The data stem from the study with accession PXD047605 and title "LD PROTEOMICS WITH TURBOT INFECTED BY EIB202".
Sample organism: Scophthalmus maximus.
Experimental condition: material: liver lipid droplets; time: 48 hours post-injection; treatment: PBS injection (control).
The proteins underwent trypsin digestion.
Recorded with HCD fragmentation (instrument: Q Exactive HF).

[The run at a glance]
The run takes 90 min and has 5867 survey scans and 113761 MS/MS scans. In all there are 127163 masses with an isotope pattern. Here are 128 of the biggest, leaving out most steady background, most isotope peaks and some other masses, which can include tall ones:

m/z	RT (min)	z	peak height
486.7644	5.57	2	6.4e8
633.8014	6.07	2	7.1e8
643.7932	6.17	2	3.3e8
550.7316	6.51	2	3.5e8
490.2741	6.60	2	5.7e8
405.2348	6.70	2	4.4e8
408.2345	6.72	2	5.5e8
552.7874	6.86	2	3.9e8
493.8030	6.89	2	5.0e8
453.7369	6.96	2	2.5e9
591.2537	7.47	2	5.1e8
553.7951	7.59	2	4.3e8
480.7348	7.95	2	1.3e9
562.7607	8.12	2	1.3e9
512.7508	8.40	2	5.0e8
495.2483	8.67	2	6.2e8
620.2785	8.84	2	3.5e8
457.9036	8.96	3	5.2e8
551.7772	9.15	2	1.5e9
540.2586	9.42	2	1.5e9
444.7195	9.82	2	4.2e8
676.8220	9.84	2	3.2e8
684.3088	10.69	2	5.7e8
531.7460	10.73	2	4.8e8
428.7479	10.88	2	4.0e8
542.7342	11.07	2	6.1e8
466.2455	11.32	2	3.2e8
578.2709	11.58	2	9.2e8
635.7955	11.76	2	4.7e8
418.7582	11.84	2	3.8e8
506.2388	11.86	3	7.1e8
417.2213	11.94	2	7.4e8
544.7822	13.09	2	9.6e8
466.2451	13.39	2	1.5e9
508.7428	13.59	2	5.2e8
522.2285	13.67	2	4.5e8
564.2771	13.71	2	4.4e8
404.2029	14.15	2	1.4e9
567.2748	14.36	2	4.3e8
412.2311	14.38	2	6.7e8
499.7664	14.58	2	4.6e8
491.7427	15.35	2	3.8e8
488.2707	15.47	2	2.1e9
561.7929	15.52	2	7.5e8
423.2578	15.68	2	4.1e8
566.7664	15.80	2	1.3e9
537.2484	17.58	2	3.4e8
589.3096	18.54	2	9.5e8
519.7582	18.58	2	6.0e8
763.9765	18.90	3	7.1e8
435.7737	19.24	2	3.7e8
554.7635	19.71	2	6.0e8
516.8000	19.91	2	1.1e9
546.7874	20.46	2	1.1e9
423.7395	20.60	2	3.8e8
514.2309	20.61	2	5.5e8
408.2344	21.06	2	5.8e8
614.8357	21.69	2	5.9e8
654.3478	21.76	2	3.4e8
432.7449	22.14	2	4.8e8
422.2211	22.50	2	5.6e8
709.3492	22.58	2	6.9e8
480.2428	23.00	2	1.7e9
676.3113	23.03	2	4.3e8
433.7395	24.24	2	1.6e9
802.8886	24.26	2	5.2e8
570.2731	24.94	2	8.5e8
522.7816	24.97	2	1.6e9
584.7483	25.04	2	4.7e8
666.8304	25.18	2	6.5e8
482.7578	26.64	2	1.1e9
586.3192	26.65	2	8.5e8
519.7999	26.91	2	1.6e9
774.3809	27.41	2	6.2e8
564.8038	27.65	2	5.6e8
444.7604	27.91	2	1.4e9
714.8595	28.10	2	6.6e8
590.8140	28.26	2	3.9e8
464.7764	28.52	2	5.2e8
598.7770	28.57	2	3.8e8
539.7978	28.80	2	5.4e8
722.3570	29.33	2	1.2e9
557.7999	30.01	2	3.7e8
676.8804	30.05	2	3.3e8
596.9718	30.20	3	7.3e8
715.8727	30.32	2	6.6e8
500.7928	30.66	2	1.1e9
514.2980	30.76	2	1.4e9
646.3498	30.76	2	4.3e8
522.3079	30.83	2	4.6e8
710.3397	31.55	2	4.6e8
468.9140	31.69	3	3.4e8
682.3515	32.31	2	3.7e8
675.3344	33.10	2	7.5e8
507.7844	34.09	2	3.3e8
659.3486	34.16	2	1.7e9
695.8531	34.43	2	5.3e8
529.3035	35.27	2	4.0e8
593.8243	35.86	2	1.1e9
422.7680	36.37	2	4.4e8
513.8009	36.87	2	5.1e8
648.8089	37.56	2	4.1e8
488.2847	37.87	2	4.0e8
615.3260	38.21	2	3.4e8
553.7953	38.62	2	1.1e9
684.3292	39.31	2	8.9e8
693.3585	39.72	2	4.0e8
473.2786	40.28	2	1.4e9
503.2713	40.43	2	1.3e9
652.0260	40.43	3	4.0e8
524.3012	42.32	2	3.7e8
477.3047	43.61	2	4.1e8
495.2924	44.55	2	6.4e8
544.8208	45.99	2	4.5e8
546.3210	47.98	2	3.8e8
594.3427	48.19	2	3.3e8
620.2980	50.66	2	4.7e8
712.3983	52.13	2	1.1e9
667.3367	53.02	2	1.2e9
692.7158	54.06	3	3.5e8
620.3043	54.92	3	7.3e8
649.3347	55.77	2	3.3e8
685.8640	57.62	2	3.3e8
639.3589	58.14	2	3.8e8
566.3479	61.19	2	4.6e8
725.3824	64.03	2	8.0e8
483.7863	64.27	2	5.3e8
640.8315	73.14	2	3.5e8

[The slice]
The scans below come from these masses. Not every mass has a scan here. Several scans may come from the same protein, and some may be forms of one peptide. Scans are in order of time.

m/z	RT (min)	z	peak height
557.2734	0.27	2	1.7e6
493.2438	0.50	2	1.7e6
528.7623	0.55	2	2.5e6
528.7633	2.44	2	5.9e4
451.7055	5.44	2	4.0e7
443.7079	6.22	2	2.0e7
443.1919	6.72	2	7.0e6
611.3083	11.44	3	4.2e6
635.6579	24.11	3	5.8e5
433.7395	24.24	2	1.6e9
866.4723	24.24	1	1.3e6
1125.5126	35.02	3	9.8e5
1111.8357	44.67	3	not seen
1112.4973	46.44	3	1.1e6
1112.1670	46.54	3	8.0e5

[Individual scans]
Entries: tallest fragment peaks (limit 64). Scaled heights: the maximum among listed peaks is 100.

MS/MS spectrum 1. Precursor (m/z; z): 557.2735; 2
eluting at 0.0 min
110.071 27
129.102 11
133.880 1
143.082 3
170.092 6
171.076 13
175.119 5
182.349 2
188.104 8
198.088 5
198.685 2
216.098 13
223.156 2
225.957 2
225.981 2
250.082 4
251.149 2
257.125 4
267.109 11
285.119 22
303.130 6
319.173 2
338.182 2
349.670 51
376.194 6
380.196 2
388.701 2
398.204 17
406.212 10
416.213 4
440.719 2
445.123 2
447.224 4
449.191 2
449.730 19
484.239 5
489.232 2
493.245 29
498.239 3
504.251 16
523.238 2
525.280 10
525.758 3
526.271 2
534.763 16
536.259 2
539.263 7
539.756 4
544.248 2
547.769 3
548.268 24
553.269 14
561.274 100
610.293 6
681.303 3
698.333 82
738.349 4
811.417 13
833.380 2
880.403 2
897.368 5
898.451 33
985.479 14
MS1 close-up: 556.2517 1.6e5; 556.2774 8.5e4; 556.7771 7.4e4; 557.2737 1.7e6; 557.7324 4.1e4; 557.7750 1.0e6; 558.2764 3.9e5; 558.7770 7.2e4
Putative peptide: (cam)-ASSLHGGAGGSR
Posterior probability: 0.90
From: Putative keratin type I cytoskeletal 18-like isoform 2 (SMAX5B_002699, A0A2U9C280)
What each peak is: y7 at 561.274 | y8 at 698.333 | y8 2+ at 349.670 | y10 at 898.451 | y11 2+ at 493.245 | H immonium at 110.071 | parent-H2O 2+ at 548.268 | b3-H2O at 285.119 | y10 2+ at 449.730 | b4-H2O at 398.204 | y6 at 504.251 | y11 at 985.479 | b5 at 553.269 | b2 at 216.098 | y9 at 811.417 | y9 2+ at 406.212 | a5 at 525.280 | a2 at 188.104 | b3 at 303.130 | b6 at 610.293 | y4 at 376.194 | b2-H2O at 198.088 | y11-H2O 2+ at 484.239 | y1 at 175.119 | b4 at 416.213 | b8 at 738.349 | y8-NH3 at 681.303 | y10-H2O 2+ at 440.719 | y7-NH3 at 544.248 | int LH at 251.149 | int SLH at 338.182 | y3 at 319.173 | int LH-CO at 223.156

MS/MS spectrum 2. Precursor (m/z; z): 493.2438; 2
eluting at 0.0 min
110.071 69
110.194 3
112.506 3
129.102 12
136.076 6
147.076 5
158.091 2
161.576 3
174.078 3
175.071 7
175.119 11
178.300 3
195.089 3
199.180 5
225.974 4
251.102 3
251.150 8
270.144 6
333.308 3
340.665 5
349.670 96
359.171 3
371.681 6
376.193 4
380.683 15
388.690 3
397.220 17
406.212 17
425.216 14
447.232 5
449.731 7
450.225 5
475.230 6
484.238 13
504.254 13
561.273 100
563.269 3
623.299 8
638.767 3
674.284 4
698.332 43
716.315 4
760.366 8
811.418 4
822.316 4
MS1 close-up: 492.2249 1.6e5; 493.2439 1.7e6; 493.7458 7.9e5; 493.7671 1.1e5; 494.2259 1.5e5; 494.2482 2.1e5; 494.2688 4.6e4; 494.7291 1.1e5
Against scan 1, this peptide measures about 128.06 Da lighter. Recurring here: scan 1's y4, y6, y7, y8, y8 2+, y9, y9 2+ and y10 2+. Shifted by that mass: scan 1's b3 to 175.071 (b2 here), b5 to 425.216 (b4 here).
Putative peptide: SSLHGGAGGSR
Posterior probability: 0.99
From: Putative keratin type I cytoskeletal 18-like isoform 2 (SMAX5B_002699, A0A2U9C280)
What each peak is: y7 at 561.273 | y8 2+ at 349.670 | H immonium at 110.071 | y8 at 698.332 | a4 at 397.220 | y9 2+ at 406.212 | b4 at 425.216 | y6 at 504.254 | parent-H2O 2+ at 484.238 | y1 at 175.119 | int LH at 251.150 | b2 at 175.071 | y10 2+ at 449.731 | b3-H2O at 270.144 | y8-H2O 2+ at 340.665 | y5 at 447.232 | a2 at 147.076 | y4 at 376.193 | y9 at 811.418 | int HG at 195.089 | y4-NH3 at 359.171 | y1-NH3 at 158.091

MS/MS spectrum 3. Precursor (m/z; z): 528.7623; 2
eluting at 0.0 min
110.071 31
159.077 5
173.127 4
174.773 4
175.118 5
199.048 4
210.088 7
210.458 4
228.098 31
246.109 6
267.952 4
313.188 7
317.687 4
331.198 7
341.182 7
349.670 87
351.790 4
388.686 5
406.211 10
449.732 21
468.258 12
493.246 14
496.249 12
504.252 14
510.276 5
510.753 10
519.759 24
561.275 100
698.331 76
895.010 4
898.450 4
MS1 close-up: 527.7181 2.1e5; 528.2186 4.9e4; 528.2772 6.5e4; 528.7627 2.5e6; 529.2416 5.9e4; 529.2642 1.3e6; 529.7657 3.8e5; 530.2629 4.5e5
Compared with scan 1, this peptide measures about 57.02 Da lighter. The peaks in common include that scan's y6, y7, y8, y8 2+, y9 2+, y10, y10 2+ and y11 2+. Shifted by that mass: that scan's b2 to 159.077, b3 to 246.109, b5 to 496.249.
Putative peptide: ASSLHGGAGGSR
Posterior probability: 0.99
From: Putative keratin type I cytoskeletal 18-like isoform 2 (SMAX5B_002699, A0A2U9C280)
What each peak is: y7 at 561.275 | y8 2+ at 349.670 | y8 at 698.331 | b3-H2O at 228.098 | H immonium at 110.071 | parent-H2O 2+ at 519.759 | y10 2+ at 449.732 | y11 2+ at 493.246 | y6 at 504.252 | b5 at 496.249 | a5 at 468.258 | y9 2+ at 406.211 | b4-H2O at 341.182 | b3 at 246.109 | y1 at 175.118 | b2 at 159.077 | y10 at 898.450

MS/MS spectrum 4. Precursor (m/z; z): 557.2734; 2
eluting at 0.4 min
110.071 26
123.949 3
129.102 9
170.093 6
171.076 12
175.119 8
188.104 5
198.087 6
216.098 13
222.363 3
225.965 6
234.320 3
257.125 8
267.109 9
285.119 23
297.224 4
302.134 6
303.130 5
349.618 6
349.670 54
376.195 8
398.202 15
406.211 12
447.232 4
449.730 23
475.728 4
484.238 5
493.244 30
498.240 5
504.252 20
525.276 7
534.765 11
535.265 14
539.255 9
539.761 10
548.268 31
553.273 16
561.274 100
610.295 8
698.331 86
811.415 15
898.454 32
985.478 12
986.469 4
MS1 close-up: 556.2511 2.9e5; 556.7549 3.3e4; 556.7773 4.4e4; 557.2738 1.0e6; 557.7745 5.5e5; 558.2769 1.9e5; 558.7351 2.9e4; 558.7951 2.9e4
The same precursor as scan 1 and at about the same time. Shared peaks include scan 1's y8, y8 2+, y9, y9 2+, y10, y10 2+, y11 and y11 2+.
Putative peptide: (cam)-ASSLHGGAGGSR
Posterior probability: 0.90
From: Putative keratin type I cytoskeletal 18-like isoform 2 (SMAX5B_002699, A0A2U9C280)
What each peak is: y7 at 561.274 | y8 at 698.331 | y8 2+ at 349.670 | y10 at 898.454 | parent-H2O 2+ at 548.268 | y11 2+ at 493.244 | H immonium at 110.071 | y10 2+ at 449.730 | b3-H2O at 285.119 | y6 at 504.252 | b5 at 553.273 | y9 at 811.415 | b4-H2O at 398.202 | b5-H2O at 535.265 | b2 at 216.098 | y9 2+ at 406.211 | y11 at 985.478 | y1 at 175.119 | y4 at 376.195 | b6 at 610.295 | a5 at 525.276 | b2-H2O at 198.087 | a2 at 188.104 | b3 at 303.130 | y11-H2O 2+ at 484.238 | y5 at 447.232

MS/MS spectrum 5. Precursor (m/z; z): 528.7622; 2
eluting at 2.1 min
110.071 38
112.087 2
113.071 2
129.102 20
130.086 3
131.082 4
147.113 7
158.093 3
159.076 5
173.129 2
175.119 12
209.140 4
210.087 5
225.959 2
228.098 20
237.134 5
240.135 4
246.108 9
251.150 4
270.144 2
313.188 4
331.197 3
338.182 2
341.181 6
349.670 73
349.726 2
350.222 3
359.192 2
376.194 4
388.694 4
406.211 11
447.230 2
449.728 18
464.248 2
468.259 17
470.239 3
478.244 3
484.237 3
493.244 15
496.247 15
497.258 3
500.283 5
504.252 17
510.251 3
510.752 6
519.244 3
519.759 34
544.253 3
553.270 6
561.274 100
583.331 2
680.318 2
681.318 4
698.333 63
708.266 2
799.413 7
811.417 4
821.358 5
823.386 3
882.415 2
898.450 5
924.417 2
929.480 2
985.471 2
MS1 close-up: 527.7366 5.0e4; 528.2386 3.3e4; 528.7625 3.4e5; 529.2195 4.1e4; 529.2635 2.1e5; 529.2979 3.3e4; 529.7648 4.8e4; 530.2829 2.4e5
Same precursor as scan 3, but 2 min later. Shared peaks include that scan's y6, y7, y8, y8 2+, y9 2+, y10, y10 2+ and y11 2+.
Putative peptide: ASSLHGGAGGSR
Posterior probability: 0.99
From: Putative keratin type I cytoskeletal 18-like isoform 2 (SMAX5B_002699, A0A2U9C280)
What each peak is: y7 at 561.274 | y8 2+ at 349.670 | y8 at 698.333 | H immonium at 110.071 | parent-H2O 2+ at 519.759 | b3-H2O at 228.098 | y10 2+ at 449.728 | y6 at 504.252 | a5 at 468.259 | y11 2+ at 493.244 | b5 at 496.247 | y1 at 175.119 | y9 2+ at 406.211 | b3 at 246.108 | b6 at 553.270 | b4-H2O at 341.181 | y10 at 898.450 | b2 at 159.076 | a2 at 131.082 | y4 at 376.194 | y9 at 811.417 | int LH at 251.150 | a4 at 331.197 | y11-H2O 2+ at 484.237 | y1-NH3 at 158.093 | b5-H2O at 478.244 | y7-NH3 at 544.253 | y5 at 447.230 | y11 at 985.471 | int SLH at 338.182 | b4 at 359.192 | R-NH3 immonium at 112.087 | y8-H2O at 680.318

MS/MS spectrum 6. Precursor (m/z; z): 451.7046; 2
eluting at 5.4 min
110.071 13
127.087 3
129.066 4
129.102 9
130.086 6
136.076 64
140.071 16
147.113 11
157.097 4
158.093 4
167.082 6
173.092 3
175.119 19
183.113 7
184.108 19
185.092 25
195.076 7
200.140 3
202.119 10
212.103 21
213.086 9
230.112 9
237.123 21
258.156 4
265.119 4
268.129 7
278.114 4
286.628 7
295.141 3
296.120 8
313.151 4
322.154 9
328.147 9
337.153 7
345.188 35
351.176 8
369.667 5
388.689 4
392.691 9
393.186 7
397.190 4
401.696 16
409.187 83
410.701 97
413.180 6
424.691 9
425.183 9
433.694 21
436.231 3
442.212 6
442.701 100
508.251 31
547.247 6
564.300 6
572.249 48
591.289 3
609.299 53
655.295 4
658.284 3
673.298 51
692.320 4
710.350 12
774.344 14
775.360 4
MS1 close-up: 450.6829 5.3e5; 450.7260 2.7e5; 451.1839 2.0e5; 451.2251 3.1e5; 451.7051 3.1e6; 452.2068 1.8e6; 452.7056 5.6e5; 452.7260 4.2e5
Putative peptide: QTTYSM(ox)R
Posterior probability: 0.99
From: Putative keratin type I cytoskeletal 18-like isoform 2 (SMAX5B_002699, A0A2U9C280)
What each peak is: parent-H2O 2+ at 442.701 | y3 at 409.187 | Y immonium at 136.076 | y5-CH4SO at 609.299 | y5 at 673.298 | y4 at 572.249 | y3-CH4SO at 345.188 | y4-CH4SO at 508.251 | b2-H2O at 212.103 | int TY-CO at 237.123 | y1 at 175.119 | y6 at 774.344 | y6-CH4SO at 710.350 | a2 at 202.119 | b2-NH3 at 213.086 | y2 at 322.154 | y5-H2O 2+ at 328.147 | b2 at 230.112 | y4 2+ at 286.628 | y5 2+ at 337.153 | y4-NH3 2+ at 278.114 | y2-CH4SO at 258.156 | b3-H2O at 313.151 | y1-NH3 at 158.093 | int TY at 265.119

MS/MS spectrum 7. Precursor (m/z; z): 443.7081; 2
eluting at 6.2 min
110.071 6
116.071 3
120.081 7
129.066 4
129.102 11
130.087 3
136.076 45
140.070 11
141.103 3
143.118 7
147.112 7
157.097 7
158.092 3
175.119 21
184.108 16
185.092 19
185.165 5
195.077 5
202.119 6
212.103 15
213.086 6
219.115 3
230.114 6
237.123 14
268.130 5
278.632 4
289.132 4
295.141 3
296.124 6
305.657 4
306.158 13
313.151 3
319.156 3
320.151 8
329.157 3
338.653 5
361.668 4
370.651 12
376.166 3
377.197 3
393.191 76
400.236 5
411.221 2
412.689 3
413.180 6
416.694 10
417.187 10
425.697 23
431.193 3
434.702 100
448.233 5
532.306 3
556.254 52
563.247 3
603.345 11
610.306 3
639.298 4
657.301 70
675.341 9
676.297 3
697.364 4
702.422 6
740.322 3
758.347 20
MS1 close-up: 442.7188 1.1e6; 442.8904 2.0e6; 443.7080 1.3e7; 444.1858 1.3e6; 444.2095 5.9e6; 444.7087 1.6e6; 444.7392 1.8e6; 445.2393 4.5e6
Relative to scan 6, this peptide measures about 15.99 Da lighter. The peaks in common include that scan's b2 and y1. Moved by the same mass, divided by the ion's charge: that scan's y2 to 306.158, y3 to 393.191, y4 to 556.254, y4 2+ to 278.632, y5 to 657.301.
Putative peptide: QTTYSMR
Posterior probability: 0.99
From: Putative keratin type I cytoskeletal 18-like isoform 2 (SMAX5B_002699, A0A2U9C280)
What each peak is: parent-H2O 2+ at 434.702 | y3 at 393.191 | y5 at 657.301 | y4 at 556.254 | Y immonium at 136.076 | y1 at 175.119 | y6 at 758.347 | b2-H2O at 212.103 | y2 at 306.158 | y5-H2O 2+ at 320.151 | a2 at 202.119 | b2 at 230.114 | b2-NH3 at 213.086 | y5-H2O at 639.298 | y4 2+ at 278.632 | y2-NH3 at 289.132 | y1-NH3 at 158.092 | y5 2+ at 329.157 | b5-H2O at 563.247 | y3-NH3 at 376.166 | b3-H2O at 313.151

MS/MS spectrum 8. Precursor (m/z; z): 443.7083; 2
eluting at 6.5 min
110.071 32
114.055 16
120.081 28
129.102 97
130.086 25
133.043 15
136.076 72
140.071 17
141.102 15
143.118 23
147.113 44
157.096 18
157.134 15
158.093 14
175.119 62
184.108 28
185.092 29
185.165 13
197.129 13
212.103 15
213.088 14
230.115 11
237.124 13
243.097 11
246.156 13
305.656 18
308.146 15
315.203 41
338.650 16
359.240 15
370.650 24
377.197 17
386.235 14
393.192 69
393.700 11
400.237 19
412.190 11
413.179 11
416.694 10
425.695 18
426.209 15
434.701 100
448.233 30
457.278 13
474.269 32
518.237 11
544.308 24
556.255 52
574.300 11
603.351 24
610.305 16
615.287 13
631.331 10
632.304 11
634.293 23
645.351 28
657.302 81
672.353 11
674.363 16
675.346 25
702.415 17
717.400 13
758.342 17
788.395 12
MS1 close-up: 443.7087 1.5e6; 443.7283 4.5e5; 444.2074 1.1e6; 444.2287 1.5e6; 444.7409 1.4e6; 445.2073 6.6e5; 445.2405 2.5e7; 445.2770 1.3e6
The same precursor as scan 7 and at about the same time. Recurring here: that scan's b2, y1, y3, y4 and y5.
Putative peptide: QTTYSMR
Posterior probability: 0.98
From: Putative keratin type I cytoskeletal 18-like isoform 2 (SMAX5B_002699, A0A2U9C280)
What each peak is: parent-H2O 2+ at 434.701 | y5 at 657.302 | Y immonium at 136.076 | y3 at 393.192 | y1 at 175.119 | y4 at 556.255 | b2-H2O at 212.103 | y1-NH3 at 158.093 | b2-NH3 at 213.088 | b2 at 230.115

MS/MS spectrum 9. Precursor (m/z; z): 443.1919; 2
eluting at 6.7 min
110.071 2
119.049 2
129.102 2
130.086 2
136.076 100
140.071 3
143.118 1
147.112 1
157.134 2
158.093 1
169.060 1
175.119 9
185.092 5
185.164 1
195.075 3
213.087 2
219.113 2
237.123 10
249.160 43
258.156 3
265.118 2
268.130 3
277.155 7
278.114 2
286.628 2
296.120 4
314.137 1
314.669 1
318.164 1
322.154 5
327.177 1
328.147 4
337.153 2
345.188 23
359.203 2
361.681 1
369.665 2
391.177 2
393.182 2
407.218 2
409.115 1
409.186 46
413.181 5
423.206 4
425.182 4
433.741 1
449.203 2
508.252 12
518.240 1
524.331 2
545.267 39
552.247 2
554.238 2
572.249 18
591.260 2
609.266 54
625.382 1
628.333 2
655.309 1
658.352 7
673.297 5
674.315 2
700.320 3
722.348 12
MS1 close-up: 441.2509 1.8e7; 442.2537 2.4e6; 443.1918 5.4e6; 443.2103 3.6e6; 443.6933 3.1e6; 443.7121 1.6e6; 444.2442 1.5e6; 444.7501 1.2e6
Relative to scan 6, this peptide measures about 17.03 Da lighter. The peaks in common include scan 6's y1, y2, y3, y4, y4 2+, y5 and y5 2+. Shifted by that mass: scan 6's b2 to 213.087.
Putative peptide: (pyro)-QTTYSM(ox)R
Posterior probability: 0.99
From: Putative keratin type I cytoskeletal 18-like isoform 2 (SMAX5B_002699, A0A2U9C280)
What each peak is: Y immonium at 136.076 | y3 at 409.186 | y3-CH4SO at 345.188 | y4 at 572.249 | y4-CH4SO at 508.252 | int TY-CO at 237.123 | y1 at 175.119 | y2 at 322.154 | y5 at 673.297 | a2 at 185.092 | y5-H2O 2+ at 328.147 | b3-H2O at 296.120 | b2-H2O at 195.075 | y2-CH4SO at 258.156 | y4 2+ at 286.628 | y5 2+ at 337.153 | y4-NH3 2+ at 278.114 | b2 at 213.087 | y4-H2O at 554.238 | int TY at 265.118 | y3-H2O at 391.177 | y1-NH3 at 158.093 | b3 at 314.137

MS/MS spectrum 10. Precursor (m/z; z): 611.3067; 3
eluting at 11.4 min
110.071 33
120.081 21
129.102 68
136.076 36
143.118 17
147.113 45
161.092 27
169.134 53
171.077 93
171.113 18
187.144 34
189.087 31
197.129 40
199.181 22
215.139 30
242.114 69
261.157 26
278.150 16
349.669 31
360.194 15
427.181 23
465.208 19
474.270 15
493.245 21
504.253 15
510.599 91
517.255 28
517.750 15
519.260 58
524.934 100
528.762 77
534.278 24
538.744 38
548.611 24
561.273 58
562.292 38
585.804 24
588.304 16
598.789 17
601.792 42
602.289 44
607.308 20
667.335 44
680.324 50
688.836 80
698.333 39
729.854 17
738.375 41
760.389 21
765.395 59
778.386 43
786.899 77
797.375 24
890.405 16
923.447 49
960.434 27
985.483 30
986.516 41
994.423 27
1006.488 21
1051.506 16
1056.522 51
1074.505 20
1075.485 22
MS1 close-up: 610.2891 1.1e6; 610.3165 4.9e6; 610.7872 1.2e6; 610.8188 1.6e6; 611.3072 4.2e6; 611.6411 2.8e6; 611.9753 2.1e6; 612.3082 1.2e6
Relative to scan 1, the neutral mass is about 718.37 Da heavier. The peaks in common include that scan's y6, y7, y8, y8 2+, y11 and y11 2+.
Putative peptide: TSAPVYR(cit)ASSLHGGAGGSR
Posterior probability: 0.90
From: Putative keratin type I cytoskeletal 18-like isoform 2 (SMAX5B_002699, A0A2U9C280)
What each peak is: y16 3+ at 524.934 | b2-H2O at 171.077 | y14 2+ at 688.836 | y12 2+ at 528.762 | y16 2+ at 786.899 | b3-H2O at 242.114 | y7 at 561.273 | int PV-CO at 169.134 | y12 at 1056.522 | y8-H2O at 680.324 | y16-NH3 2+ at 778.386 | y15 2+ at 738.375 | int PV at 197.129 | y8 at 698.333 | Y immonium at 136.076 | H immonium at 110.071 | y8 2+ at 349.669 | b2 at 189.087 | y11 at 985.483 | a2 at 161.092 | y17 3+ at 548.611 | y11 2+ at 493.245 | y13 2+ at 607.308 | y15-NH3 2+ at 729.854 | y13-NH3 2+ at 598.789 | int PVY at 360.194 | y6 at 504.253

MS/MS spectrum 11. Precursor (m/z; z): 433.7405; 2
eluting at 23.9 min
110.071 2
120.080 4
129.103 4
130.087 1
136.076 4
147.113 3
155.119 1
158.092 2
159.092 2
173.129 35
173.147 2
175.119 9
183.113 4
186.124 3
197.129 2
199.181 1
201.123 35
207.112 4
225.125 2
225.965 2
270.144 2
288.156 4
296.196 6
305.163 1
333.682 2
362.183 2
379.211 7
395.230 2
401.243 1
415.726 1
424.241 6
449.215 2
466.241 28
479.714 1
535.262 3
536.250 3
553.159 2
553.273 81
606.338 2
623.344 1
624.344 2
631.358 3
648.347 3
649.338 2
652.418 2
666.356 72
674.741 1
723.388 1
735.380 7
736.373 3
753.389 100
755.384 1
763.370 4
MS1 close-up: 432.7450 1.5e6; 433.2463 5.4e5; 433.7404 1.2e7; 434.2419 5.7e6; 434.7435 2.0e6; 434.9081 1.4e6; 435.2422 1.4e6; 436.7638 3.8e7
Putative peptide: ISISSGFR
Posterior probability: 0.99
From: Putative keratin type I cytoskeletal 18-like isoform 2 (SMAX5B_002699, A0A2U9C280)
What each peak is: y7 at 753.389 | y5 at 553.273 | y6 at 666.356 | b2 at 201.123 | a2 at 173.129 | y4 at 466.241 | y1 at 175.119 | y7-H2O at 735.380 | y3 at 379.211 | b3-H2O at 296.196 | F immonium at 120.080 | int SIS at 288.156 | b2-H2O at 183.113 | y5-H2O at 535.262 | y6-H2O at 648.347 | y5-NH3 at 536.250 | y4-NH3 at 449.215 | y3-NH3 at 362.183 | y6 2+ at 333.682 | y1-NH3 at 158.092 | int SIS-H2O at 270.144 | b4 at 401.243 | y2-NH3 at 305.163

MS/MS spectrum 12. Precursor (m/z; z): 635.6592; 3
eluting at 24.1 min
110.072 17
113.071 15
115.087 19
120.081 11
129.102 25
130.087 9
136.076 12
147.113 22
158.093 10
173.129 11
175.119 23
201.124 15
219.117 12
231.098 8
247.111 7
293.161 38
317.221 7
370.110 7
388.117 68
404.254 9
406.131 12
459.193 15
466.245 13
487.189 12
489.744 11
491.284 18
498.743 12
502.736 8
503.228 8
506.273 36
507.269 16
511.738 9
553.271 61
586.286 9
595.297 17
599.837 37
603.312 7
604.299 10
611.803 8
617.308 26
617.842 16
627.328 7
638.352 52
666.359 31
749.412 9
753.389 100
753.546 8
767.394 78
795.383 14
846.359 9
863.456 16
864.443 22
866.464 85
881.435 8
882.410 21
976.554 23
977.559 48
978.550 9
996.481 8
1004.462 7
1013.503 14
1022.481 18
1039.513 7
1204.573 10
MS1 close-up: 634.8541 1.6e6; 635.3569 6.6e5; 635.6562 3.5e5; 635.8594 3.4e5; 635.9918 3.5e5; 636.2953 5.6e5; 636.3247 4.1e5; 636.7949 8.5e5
Putative peptide: ASSLHGGAGGSRISISSGFR with an M+1 precursor
Posterior probability: 0.85
Next best: something unlisted (0.15)
From: Putative keratin type I cytoskeletal 18-like isoform 2 (SMAX5B_002699, A0A2U9C280)
What each peak is: y7 at 753.389 | y8 at 866.464 | b6 at 553.271 | y6 at 666.359 | y1 at 175.119 | y18-H2O 2+ at 864.443 | b11 at 882.410 | H immonium at 110.072 | b10 at 795.383 | y4 at 466.245 | F immonium at 120.081 | y1-NH3 at 158.093 | y12-H2O 2+ at 603.312

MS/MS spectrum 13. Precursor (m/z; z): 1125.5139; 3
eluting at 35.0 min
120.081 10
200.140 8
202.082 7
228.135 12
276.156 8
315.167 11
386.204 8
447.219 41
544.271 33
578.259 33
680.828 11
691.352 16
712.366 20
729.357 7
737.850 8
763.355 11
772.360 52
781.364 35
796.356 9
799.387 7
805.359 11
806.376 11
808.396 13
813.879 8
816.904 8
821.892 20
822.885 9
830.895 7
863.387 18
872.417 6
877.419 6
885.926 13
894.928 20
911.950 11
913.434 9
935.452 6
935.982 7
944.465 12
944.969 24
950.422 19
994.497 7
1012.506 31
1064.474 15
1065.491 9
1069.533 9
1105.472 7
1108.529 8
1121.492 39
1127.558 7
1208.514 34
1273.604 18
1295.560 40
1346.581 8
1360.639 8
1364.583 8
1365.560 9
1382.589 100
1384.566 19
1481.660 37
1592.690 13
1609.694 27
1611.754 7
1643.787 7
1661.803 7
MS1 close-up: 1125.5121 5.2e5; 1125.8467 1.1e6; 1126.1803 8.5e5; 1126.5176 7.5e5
Putative peptide: no confident match

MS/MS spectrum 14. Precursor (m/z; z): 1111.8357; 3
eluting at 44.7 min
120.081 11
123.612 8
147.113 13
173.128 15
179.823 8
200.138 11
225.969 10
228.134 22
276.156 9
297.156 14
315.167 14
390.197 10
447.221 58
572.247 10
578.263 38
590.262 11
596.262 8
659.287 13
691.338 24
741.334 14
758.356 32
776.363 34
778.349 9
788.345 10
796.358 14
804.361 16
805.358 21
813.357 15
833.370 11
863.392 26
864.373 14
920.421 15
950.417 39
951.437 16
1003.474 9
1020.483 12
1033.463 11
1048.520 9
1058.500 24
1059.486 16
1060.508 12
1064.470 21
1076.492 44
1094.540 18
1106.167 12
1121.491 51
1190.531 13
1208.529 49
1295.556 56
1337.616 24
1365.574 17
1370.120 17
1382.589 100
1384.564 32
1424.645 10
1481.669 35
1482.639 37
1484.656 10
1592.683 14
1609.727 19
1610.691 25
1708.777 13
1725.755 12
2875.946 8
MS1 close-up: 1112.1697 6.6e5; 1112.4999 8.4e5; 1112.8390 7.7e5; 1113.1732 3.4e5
Putative peptide: SGLGAGM(ox)SVGSGVGGFSNSVQVSSSGNSGDIMGNEK
Posterior probability: 0.99
From: Putative keratin type I cytoskeletal 18-like isoform 2 (SMAX5B_002699, A0A2U9C280)
What each peak is: y14 at 1382.589 | y4 at 447.221 | y13 at 1295.556 | y11 at 1121.491 | y12 at 1208.529 | b13 at 1076.492 | y9 at 950.417 | y5 at 578.263 | y15 at 1481.669 | b9 at 776.363 | b9-H2O at 758.356 | y8 at 863.392 | b13-H2O at 1058.500 | y6 at 691.338 | b16 at 1337.616 | int VQ at 228.134 | y16 2+ at 805.358 | y10 at 1064.470 | y16 at 1609.727 | y14-NH3 at 1365.574 | b11 at 920.421 | b4 at 315.167 | y16-H2O 2+ at 796.358 | y15 2+ at 741.334 | y16-NH3 at 1592.683 | b4-H2O at 297.156 | b15 at 1190.531 | b8-H2O at 659.287 | y1 at 147.113 | y17 at 1708.777 | parent-NH3 3+ at 1106.167 | F immonium at 120.081 | b7 at 590.262 | int VQ-CO at 200.138 | b10 at 833.370 | b17 at 1424.645 | y3 at 390.197 | b7-H2O at 572.247 | y2 at 276.156 | y12-NH3 2+ at 596.262

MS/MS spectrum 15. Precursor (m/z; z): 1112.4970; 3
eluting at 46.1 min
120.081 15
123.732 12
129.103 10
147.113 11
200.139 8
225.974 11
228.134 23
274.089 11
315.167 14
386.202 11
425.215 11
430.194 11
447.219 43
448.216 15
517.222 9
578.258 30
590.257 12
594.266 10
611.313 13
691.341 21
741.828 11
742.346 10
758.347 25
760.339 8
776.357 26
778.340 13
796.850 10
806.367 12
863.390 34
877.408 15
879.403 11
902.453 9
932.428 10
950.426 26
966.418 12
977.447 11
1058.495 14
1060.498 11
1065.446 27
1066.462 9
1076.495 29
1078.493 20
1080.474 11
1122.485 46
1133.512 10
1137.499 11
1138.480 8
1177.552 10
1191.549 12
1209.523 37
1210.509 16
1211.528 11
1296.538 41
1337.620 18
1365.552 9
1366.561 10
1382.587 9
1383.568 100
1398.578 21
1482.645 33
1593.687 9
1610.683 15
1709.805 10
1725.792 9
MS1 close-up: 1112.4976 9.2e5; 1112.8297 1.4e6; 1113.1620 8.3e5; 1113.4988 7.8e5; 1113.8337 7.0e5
Putative peptide: SGLGAGM(ox)SVGSGVGGFSNSVQVSSSGN(deam)SGDIMGNEK with an M+1 precursor
Posterior probability: 0.90
From: Putative keratin type I cytoskeletal 18-like isoform 2 (SMAX5B_002699, A0A2U9C280)
What each peak is: y14 at 1383.568 | y11 at 1122.485 | y4 at 447.219 | y13 at 1296.538 | y12 at 1209.523 | y8 at 863.390 | y15 at 1482.645 | y5 at 578.258 | b13 at 1076.495 | y10 at 1065.446 | y9 at 950.426 | b9 at 776.357 | b9-H2O at 758.347 | int VQ at 228.134 | y6 at 691.341 | b16 at 1337.620 | y16 at 1610.683 | F immonium at 120.081 | b13-H2O at 1058.495 | b4 at 315.167 | y7 at 806.367 | b7 at 590.257 | y1 at 147.113 | b12 at 977.447 | b5 at 386.202 | b6-H2O at 425.215 | y15 2+ at 741.828 | y4-NH3 at 430.194 | y9-H2O at 932.428 | b14 at 1133.512 | y14-NH3 at 1366.561 | y16-H2O 2+ at 796.850 | y1-H2O at 129.103 | y16-NH3 at 1593.687 | y14-H2O at 1365.552 | int VQ-CO at 200.139

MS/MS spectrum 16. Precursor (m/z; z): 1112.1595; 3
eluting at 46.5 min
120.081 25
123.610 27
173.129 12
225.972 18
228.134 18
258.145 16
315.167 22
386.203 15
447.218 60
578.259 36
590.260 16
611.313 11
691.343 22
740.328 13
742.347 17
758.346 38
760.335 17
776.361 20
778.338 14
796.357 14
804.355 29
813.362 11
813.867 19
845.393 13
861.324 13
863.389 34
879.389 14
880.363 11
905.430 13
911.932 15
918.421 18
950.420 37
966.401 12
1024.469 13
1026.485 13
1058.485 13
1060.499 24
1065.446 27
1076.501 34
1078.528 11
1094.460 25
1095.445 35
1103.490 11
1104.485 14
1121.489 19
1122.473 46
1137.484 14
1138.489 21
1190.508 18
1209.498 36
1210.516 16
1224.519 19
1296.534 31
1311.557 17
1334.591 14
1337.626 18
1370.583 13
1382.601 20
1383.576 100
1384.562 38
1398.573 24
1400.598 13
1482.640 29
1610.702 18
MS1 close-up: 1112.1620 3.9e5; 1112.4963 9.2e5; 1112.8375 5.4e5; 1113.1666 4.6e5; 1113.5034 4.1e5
Relative to scan 14, this peptide measures about 0.97 Da heavier. Recurring here: scan 14's b9, b13, b16, y4, y5, y6, y8 and y9. Moved by the same mass: scan 14's y10 to 1065.446, y11 to 1122.473, y12 to 1209.498, y13 to 1296.534, y14 to 1383.576.
Putative peptide: SGLGAGM(ox)SVGSGVGGFSNSVQVSSSGN(deam)SGDIMGNEK
Posterior probability: 0.99
From: Putative keratin type I cytoskeletal 18-like isoform 2 (SMAX5B_002699, A0A2U9C280)
What each peak is: y14 at 1383.576 | y4 at 447.218 | y11 at 1122.473 | b9-H2O at 758.346 | y9 at 950.420 | y12 at 1209.498 | y5 at 578.259 | b13 at 1076.501 | y8 at 863.389 | y13 at 1296.534 | y15 at 1482.640 | y10 at 1065.446 | F immonium at 120.081 | b4 at 315.167 | y6 at 691.343 | b9 at 776.361 | y23-NH3 2+ at 1121.489 | y16 at 1610.702 | b16 at 1337.626 | int VQ at 228.134 | b7 at 590.260 | b3 at 258.145 | b5 at 386.203 | b13-H2O at 1058.485

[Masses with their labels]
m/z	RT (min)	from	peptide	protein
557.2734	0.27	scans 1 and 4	(cam)-ASSLHGGAGGSR	Putative keratin type I cytoskeletal 18-like isoform 2 (A0A2U9C280)
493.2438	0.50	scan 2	SSLHGGAGGSR	Putative keratin type I cytoskeletal 18-like isoform 2 (A0A2U9C280)
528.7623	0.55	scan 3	ASSLHGGAGGSR	Putative keratin type I cytoskeletal 18-like isoform 2 (A0A2U9C280)
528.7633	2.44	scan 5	ASSLHGGAGGSR	Putative keratin type I cytoskeletal 18-like isoform 2 (A0A2U9C280)
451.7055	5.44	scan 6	QTTYSM(ox)R	Putative keratin type I cytoskeletal 18-like isoform 2 (A0A2U9C280)
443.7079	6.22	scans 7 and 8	QTTYSMR	Putative keratin type I cytoskeletal 18-like isoform 2 (A0A2U9C280)
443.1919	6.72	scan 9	(pyro)-QTTYSM(ox)R	Putative keratin type I cytoskeletal 18-like isoform 2 (A0A2U9C280)
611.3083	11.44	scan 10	TSAPVYR(cit)ASSLHGGAGGSR	Putative keratin type I cytoskeletal 18-like isoform 2 (A0A2U9C280)
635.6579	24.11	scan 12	ASSLHGGAGGSRISISSGFR with an M+1 precursor	Putative keratin type I cytoskeletal 18-like isoform 2 (A0A2U9C280)
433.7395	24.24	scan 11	ISISSGFR	Putative keratin type I cytoskeletal 18-like isoform 2 (A0A2U9C280)
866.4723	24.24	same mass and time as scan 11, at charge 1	ISISSGFR	Putative keratin type I cytoskeletal 18-like isoform 2 (A0A2U9C280)
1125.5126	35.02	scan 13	no label	-
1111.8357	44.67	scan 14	SGLGAGM(ox)SVGSGVGGFSNSVQVSSSGNSGDIMGNEK	Putative keratin type I cytoskeletal 18-like isoform 2 (A0A2U9C280)
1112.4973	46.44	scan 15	SGLGAGM(ox)SVGSGVGGFSNSVQVSSSGN(deam)SGDIMGNEK with an M+1 precursor	Putative keratin type I cytoskeletal 18-like isoform 2 (A0A2U9C280)
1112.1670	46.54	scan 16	SGLGAGM(ox)SVGSGVGGFSNSVQVSSSGN(deam)SGDIMGNEK	Putative keratin type I cytoskeletal 18-like isoform 2 (A0A2U9C280)

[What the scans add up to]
- Scans 1, 2, 3, 4, 5, 6, 7, 8, 9, 10, 11, 12, 14, 15 and 16: 7 peptides of Putative keratin type I cytoskeletal 18-like isoform 2 (SMAX5B_002699, A0A2U9C280). These scans cover residues 6-12 and 27-89 of its 435 residues.